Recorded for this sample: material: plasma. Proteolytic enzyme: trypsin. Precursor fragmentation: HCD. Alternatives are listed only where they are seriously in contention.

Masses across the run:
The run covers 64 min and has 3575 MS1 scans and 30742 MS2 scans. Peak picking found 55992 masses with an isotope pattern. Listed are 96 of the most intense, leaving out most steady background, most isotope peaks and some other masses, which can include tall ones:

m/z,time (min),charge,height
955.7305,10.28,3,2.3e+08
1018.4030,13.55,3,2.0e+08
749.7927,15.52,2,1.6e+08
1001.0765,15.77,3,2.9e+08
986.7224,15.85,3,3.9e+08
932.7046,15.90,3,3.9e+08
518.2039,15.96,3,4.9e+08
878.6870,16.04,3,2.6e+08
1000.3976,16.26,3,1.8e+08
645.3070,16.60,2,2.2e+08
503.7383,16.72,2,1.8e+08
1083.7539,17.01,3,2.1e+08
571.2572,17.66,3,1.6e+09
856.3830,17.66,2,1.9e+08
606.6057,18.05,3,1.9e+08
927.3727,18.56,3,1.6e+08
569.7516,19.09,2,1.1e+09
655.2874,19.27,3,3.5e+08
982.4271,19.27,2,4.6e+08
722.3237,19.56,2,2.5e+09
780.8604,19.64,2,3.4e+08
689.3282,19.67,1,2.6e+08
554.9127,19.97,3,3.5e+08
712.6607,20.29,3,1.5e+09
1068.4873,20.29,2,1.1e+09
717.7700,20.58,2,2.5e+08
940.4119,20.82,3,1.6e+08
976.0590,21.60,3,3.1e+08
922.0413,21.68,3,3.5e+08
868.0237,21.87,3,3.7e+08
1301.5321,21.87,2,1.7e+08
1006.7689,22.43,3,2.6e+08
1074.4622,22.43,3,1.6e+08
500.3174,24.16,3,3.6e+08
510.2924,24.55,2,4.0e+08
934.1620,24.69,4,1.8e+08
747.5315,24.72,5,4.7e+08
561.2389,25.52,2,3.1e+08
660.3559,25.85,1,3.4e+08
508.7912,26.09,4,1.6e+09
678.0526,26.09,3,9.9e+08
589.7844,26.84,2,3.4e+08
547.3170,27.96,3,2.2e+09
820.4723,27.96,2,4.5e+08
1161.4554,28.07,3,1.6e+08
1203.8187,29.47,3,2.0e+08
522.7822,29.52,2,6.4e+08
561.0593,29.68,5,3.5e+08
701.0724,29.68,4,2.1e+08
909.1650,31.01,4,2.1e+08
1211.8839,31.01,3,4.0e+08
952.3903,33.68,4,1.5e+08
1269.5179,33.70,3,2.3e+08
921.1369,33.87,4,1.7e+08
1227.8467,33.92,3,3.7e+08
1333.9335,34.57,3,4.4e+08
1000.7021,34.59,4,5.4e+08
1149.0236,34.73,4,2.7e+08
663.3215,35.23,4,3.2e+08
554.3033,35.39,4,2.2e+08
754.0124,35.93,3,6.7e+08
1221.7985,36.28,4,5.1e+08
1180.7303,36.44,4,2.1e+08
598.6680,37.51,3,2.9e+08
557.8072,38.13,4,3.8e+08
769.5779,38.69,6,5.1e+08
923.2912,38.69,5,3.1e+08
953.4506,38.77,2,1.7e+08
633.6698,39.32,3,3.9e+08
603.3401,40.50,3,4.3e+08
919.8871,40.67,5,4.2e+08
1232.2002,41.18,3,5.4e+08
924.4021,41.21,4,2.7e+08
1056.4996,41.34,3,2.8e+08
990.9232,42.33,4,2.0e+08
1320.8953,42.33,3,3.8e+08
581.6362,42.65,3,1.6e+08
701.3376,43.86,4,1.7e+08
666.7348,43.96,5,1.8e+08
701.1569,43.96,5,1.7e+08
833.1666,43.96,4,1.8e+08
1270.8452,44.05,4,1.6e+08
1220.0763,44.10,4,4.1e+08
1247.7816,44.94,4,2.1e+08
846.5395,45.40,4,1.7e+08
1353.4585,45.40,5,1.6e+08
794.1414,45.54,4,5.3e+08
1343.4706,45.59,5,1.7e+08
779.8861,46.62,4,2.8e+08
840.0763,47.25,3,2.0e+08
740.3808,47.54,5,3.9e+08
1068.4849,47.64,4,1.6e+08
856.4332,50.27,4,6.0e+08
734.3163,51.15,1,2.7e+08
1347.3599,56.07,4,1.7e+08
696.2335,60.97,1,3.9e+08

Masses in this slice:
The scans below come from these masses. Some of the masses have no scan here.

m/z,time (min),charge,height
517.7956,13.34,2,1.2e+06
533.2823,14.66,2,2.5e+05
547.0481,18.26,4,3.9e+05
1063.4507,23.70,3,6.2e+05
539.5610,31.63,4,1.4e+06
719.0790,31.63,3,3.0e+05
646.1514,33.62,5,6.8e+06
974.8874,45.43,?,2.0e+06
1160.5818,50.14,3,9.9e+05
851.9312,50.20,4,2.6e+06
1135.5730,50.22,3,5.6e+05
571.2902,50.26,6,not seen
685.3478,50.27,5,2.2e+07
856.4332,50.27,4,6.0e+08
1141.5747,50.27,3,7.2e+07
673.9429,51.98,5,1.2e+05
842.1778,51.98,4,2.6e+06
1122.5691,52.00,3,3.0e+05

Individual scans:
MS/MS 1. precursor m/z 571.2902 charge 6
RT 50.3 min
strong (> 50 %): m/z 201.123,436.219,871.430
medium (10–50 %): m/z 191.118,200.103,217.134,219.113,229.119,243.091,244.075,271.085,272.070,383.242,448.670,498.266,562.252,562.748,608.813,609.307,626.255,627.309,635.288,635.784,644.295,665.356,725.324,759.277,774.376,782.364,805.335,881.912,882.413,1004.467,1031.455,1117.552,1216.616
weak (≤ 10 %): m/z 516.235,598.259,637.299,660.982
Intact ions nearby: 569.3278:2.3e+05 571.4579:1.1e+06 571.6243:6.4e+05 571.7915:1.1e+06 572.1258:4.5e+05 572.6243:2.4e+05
Hits:
  DLGEENFKALVLIAFAQYLQQC(cam)PFEDHVK | 0.99
Assigned peaks: 191.118 [int AF-CO], 200.103 [int AQ], 201.123 [a2], 219.113 [int AF], 229.119 [b2], 383.242 [y3], 436.219 [y7++], 498.266 [y4], 516.235 [y8++], 608.813 [b11++], 626.255 [int PFEDH], 627.309 [y5], 635.288 [y10-H2O++], 635.784 [y10-NH3++], 637.299 [y15+++], 644.295 [y10++], 660.982 [y16+++], 665.356 [b12++], 725.324 [int PFEDHV], 774.376 [y6], 782.364 [y12++], 805.335 [b7], 871.430 [y7], 881.912 [y14++], 882.413 [y14++ iso1], 1004.467 [b9], 1031.455 [y8], 1117.552 [b10], 1216.616 [b11]

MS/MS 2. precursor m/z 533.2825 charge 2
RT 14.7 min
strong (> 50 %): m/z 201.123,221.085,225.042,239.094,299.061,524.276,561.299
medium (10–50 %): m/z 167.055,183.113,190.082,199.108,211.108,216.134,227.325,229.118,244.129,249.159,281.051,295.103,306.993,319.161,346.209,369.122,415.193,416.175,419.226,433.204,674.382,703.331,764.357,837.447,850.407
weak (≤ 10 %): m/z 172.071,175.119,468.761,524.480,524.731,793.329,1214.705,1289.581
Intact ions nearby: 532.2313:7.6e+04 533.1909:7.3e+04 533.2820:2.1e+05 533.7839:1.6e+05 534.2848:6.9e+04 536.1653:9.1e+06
Hits:
  EVYIKNGDK | 0.99
Assigned peaks: 172.071 [int NG], 201.123 [a2], 211.108 [b2-H2O], 229.118 [b2], 244.129 [y2-H2O], 319.161 [y3], 415.193 [y4-H2O], 416.175 [y4-NH3], 419.226 [y7++], 433.204 [y4], 468.761 [y8++], 524.276 [prec-H2O++], 561.299 [y5], 674.382 [y6], 837.447 [y7]

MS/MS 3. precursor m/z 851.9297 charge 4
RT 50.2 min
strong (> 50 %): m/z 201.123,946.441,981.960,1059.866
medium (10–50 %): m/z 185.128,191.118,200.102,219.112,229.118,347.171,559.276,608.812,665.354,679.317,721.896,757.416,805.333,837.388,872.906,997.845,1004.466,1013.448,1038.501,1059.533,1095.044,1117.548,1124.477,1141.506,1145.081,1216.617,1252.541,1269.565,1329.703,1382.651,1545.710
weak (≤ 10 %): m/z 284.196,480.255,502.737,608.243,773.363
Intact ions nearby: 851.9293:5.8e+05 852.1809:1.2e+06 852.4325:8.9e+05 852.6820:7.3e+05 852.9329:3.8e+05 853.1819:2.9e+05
Against scan 1, this peptide measures about 18.01 Da lighter. Recurring here: that scan's b2, b7, b9, b10, b11, b11++ and b12++. Shifted by that mass, divided by the ion's charge: that scan's y4 to 480.255, y8 to 1013.448, y12++ to 773.363, y14++ to 872.906.
Hits:
  DLGEENFKALVLIAFAQYLQQC(cam)PFED(-h2o)HVK | 0.85
Assigned peaks: 185.128 [int AL], 191.118 [int AF-CO], 200.102 [int AQ], 201.123 [a2], 219.112 [int AF], 229.118 [b2], 284.196 [int ALV], 347.171 [int FAQ], 480.255 [y4], 502.737 [b9++], 559.276 [b10++], 608.243 [int PFED(-h2o)H], 608.812 [b11++], 665.354 [b12++], 721.896 [b13++], 757.416 [b14++], 773.363 [y12++], 805.333 [b7], 837.388 [y13++], 872.906 [y14++], 946.441 [y15++], 981.960 [y16++], 1004.466 [b9], 1013.448 [y8], 1038.501 [y17++], 1059.533 [y27+++], 1059.866 [y27+++ iso1], 1095.044 [y18++], 1117.548 [b10], 1124.477 [y9-NH3], 1141.506 [y9], 1216.617 [b11], 1252.541 [y10-NH3], 1269.565 [y10], 1329.703 [b12], 1382.651 [y11], 1545.710 [y12]

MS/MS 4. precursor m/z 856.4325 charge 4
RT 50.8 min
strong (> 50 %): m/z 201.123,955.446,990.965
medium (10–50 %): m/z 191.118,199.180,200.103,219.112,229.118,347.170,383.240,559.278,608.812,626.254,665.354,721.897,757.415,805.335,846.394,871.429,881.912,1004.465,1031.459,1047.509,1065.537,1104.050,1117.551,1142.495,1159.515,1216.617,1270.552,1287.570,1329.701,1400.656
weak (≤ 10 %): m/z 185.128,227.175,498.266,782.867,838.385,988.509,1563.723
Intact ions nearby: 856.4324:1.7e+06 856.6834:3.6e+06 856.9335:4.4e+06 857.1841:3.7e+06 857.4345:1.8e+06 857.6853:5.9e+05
Same neutral mass as scan 1, in a different charge state. Recurring here: scan 1's b11, b11++, b12++, y3, y4, y7, y8 and y14++.
Hits:
  DLGEENFKALVLIAFAQYLQQC(cam)PFEDHVK | 0.99
Assigned peaks: 185.128 [int AL], 191.118 [int AF-CO], 199.180 [int LI-CO], 200.103 [int AQ], 201.123 [a2], 219.112 [int AF], 227.175 [int LI], 229.118 [b2], 347.170 [int FAQ], 383.240 [y3], 498.266 [y4], 559.278 [b10++], 608.812 [b11++], 626.254 [int PFEDH], 665.354 [b12++], 721.897 [b13++], 757.415 [b14++], 805.335 [b7], 846.394 [y13++], 871.429 [y7], 881.912 [y14++], 955.446 [y15++], 990.965 [y16++], 1004.465 [b9], 1031.459 [y8], 1047.509 [y17++], 1065.537 [y27+++], 1104.050 [y18++], 1117.551 [b10], 1142.495 [y9-NH3], 1159.515 [y9], 1216.617 [b11], 1270.552 [y10-NH3], 1287.570 [y10], 1329.701 [b12], 1400.656 [y11], 1563.723 [y12]

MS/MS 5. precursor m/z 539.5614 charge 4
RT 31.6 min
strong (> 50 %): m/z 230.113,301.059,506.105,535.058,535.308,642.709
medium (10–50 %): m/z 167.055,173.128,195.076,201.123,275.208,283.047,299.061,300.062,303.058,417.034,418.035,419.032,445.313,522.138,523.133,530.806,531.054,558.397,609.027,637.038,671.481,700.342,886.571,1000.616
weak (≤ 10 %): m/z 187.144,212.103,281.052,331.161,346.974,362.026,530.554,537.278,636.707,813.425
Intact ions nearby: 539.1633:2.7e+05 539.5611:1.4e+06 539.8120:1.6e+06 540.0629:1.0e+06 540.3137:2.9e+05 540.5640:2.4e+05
Hits:
  TQTVQAHYILNGGTLLGLKK | 0.90
Assigned peaks: 173.128 [int TV-CO], 201.123 [int TV], 212.103 [b2-H2O], 230.113 [b2], 275.208 [y2], 331.161 [b3], 445.313 [y4], 535.058 [prec-H2O++++], 535.308 [prec-NH3++++], 558.397 [y5], 609.027 [y17+++], 642.709 [y18+++], 671.481 [y6], 886.571 [y9], 1000.616 [y10]

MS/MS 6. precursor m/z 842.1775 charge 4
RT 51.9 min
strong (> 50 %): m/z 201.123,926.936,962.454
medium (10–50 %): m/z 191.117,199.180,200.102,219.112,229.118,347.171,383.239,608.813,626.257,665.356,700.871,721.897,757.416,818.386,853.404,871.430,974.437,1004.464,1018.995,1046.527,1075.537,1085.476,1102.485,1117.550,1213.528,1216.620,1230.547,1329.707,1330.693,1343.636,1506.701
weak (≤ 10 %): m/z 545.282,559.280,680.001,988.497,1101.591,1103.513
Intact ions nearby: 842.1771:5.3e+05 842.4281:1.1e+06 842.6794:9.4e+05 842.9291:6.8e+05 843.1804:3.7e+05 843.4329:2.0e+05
Relative to scan 1, this peptide measures about 57.02 Da lighter. Recurring here: that scan's b2, b9, b10, b11, b11++, b12++, y3 and y7. Moved by the same mass, divided by the ion's charge: that scan's y8 to 974.437, y14++ to 853.404.
Hits:
  DLGEENFKALVLIAFAQYLQQCPFEDHVK | 0.99
Assigned peaks: 191.117 [int AF-CO], 200.102 [int AQ], 201.123 [a2], 219.112 [int AF], 229.118 [b2], 347.171 [int FAQ], 383.239 [y3], 559.280 [b10++], 608.813 [b11++], 626.257 [int PFEDH], 665.356 [b12++], 721.897 [b13++], 757.416 [b14++], 853.404 [y14++], 871.430 [y7], 926.936 [y15++], 962.454 [y16++], 974.437 [y8], 1004.464 [b9], 1018.995 [y17++], 1046.527 [y27+++], 1075.537 [y18++], 1085.476 [y9-NH3], 1117.550 [b10], 1213.528 [y10-NH3], 1216.620 [b11], 1230.547 [y10], 1329.707 [b12], 1343.636 [y11], 1506.701 [y12]

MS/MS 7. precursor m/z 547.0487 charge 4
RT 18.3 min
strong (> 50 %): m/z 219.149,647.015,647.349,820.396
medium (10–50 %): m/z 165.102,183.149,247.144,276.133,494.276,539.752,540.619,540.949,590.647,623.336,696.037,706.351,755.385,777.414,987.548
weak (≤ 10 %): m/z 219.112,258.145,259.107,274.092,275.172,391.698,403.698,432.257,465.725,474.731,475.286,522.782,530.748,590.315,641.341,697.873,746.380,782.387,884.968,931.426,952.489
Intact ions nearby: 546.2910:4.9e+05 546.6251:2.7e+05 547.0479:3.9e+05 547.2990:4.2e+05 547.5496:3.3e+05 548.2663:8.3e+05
Hits:
  VFAVSHGRESKPLTAQQTTK | 0.90
Assigned peaks: 219.149 [a2], 247.144 [b2], 258.145 [int AVS], 494.276 [y9++], 590.315 [y16+++], 590.647 [y16+++ iso1], 623.336 [y17+++], 641.341 [b6], 647.015 [y18+++], 647.349 [y18+++ iso1], 696.037 [y19+++], 777.414 [y7], 884.968 [y16++], 987.548 [y9]

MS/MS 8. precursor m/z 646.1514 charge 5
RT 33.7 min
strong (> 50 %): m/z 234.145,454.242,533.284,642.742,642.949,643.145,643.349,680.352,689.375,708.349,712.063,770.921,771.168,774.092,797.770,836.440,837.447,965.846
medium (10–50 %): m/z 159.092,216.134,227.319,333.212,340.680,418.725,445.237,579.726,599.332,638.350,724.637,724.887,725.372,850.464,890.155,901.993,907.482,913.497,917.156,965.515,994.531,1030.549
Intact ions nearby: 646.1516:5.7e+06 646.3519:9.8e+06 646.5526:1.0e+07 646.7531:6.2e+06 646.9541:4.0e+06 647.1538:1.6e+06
Hits:
  AEYFLVLAVLNSGTNPIIYTLTNKEMRR | 0.60
Assigned peaks: 445.237 [y3-NH3], 642.742 [prec-NH3^5], 774.092 [y20+++], 797.770 [y21+++], 836.440 [b7], 837.447 [b7 iso1], 907.482 [b8], 1030.549 [y8-NH3]

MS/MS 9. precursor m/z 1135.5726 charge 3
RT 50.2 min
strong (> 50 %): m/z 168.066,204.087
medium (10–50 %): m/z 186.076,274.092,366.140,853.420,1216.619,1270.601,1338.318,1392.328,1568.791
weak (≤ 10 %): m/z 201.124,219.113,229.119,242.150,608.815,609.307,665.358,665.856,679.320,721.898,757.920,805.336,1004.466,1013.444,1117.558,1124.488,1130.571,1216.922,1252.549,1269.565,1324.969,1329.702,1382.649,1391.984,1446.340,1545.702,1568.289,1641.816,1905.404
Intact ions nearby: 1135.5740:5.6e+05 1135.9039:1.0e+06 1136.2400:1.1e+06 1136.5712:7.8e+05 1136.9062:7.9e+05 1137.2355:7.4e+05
Hits:
  DLGEENFKALVLIAFAQYLQQC(cam)PFED(-h2o)HVK | 0.35
Assigned peaks: 201.124 [a2], 229.119 [b2], 608.815 [b11++], 609.307 [y5], 665.358 [b12++], 665.856 [b12++ iso1], 721.898 [b13++], 805.336 [b7], 853.420 [y7], 1004.466 [b9], 1013.444 [y8], 1117.558 [b10], 1124.488 [y9-NH3], 1216.619 [b11], 1252.549 [y10-NH3], 1269.565 [y10], 1329.702 [b12], 1382.649 [y11], 1545.702 [y12]

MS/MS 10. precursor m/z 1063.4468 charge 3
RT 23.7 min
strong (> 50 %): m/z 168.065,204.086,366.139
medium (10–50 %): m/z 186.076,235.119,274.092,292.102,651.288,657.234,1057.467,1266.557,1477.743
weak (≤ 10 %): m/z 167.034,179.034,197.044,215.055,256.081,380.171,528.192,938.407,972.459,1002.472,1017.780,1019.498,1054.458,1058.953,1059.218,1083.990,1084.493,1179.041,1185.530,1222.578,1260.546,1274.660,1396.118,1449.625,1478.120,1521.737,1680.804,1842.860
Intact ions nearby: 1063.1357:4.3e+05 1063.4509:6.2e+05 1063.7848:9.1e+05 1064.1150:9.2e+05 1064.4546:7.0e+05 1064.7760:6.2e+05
Hits: unassigned

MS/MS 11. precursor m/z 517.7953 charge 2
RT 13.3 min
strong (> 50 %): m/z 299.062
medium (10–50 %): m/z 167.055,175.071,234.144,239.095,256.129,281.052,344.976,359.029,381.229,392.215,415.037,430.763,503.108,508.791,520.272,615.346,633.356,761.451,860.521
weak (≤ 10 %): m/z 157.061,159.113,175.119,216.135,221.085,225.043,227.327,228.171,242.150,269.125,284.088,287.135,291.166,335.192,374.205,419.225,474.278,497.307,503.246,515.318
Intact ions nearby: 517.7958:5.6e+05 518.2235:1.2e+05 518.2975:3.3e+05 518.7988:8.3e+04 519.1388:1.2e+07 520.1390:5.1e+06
Hits:
  SSVKLQGTSK | 0.99
Assigned peaks: 157.061 [b2-H2O], 175.071 [b2], 216.135 [y2-H2O], 228.171 [int VK], 234.144 [y2], 242.150 [int LQ], 256.129 [b3-H2O], 269.125 [int QGT-H2O], 287.135 [int QGT], 335.192 [y3], 374.205 [y4-H2O], 381.229 [y7++], 392.215 [y4], 430.763 [y8++], 474.278 [y9++], 497.307 [b5-H2O], 503.246 [y5-NH3], 508.791 [prec-H2O++], 515.318 [b5], 520.272 [y5], 615.346 [y6-H2O], 633.356 [y6], 761.451 [y7], 860.521 [y8]

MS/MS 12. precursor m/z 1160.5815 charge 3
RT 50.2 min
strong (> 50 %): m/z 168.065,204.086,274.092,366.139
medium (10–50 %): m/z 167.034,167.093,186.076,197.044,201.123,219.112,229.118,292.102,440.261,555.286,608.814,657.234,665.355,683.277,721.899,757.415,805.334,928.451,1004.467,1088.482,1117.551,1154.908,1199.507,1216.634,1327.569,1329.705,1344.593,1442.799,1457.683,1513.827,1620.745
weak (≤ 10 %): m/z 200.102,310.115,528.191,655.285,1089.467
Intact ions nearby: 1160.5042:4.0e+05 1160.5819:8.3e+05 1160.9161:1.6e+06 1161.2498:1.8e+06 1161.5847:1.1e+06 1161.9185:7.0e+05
Compared with scan 4, this peptide measures about 57.02 Da heavier. Shared peaks include that scan's b7, b9, b10, b11++, b12, b12++, b13++ and b14++. Moved by the same mass: that scan's y3 to 440.261, y4 to 555.286, y7 to 928.451, y8 to 1088.482, y10 to 1344.593.
Hits:
  DLGEENFKALVLIAFAQYLQQC(cam)PFEDH(cam)VK | 0.70
Assigned peaks: 200.102 [int AQ], 201.123 [a2], 219.112 [int AF], 229.118 [b2], 310.115 [int DH(cam)], 440.261 [y3], 555.286 [y4], 608.814 [b11++], 665.355 [b12++], 683.277 [int PFEDH(cam)], 721.899 [b13++], 757.415 [b14++], 805.334 [b7], 928.451 [y7], 1004.467 [b9], 1088.482 [y8], 1117.551 [b10], 1154.908 [prec-NH3+++], 1199.507 [y9-NH3], 1327.569 [y10-NH3], 1329.705 [b12], 1344.593 [y10], 1442.799 [b13], 1457.683 [y11], 1513.827 [b14], 1620.745 [y12]

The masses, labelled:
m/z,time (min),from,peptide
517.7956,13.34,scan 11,SSVKLQGTSK
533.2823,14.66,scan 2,EVYIKNGDK
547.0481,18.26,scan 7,VFAVSHGRESKPLTAQQTTK
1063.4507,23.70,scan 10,no label
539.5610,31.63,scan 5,TQTVQAHYILNGGTLLGLKK
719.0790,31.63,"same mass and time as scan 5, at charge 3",TQTVQAHYILNGGTLLGLKK
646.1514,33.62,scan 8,AEYFLVLAVLNSGTNPIIYTLTNKEMRR (uncertain)
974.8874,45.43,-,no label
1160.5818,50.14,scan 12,DLGEENFKALVLIAFAQYLQQC(cam)PFEDH(cam)VK (uncertain)
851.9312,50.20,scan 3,DLGEENFKALVLIAFAQYLQQC(cam)PFED(-h2o)HVK
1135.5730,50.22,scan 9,DLGEENFKALVLIAFAQYLQQC(cam)PFED(-h2o)HVK (only a guess)
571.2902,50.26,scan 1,DLGEENFKALVLIAFAQYLQQC(cam)PFEDHVK
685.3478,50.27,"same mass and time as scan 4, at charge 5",DLGEENFKALVLIAFAQYLQQC(cam)PFEDHVK
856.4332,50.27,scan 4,DLGEENFKALVLIAFAQYLQQC(cam)PFEDHVK
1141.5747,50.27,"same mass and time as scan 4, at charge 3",DLGEENFKALVLIAFAQYLQQC(cam)PFEDHVK
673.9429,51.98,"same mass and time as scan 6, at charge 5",DLGEENFKALVLIAFAQYLQQCPFEDHVK
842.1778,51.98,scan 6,DLGEENFKALVLIAFAQYLQQCPFEDHVK
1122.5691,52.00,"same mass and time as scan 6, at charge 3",DLGEENFKALVLIAFAQYLQQCPFEDHVK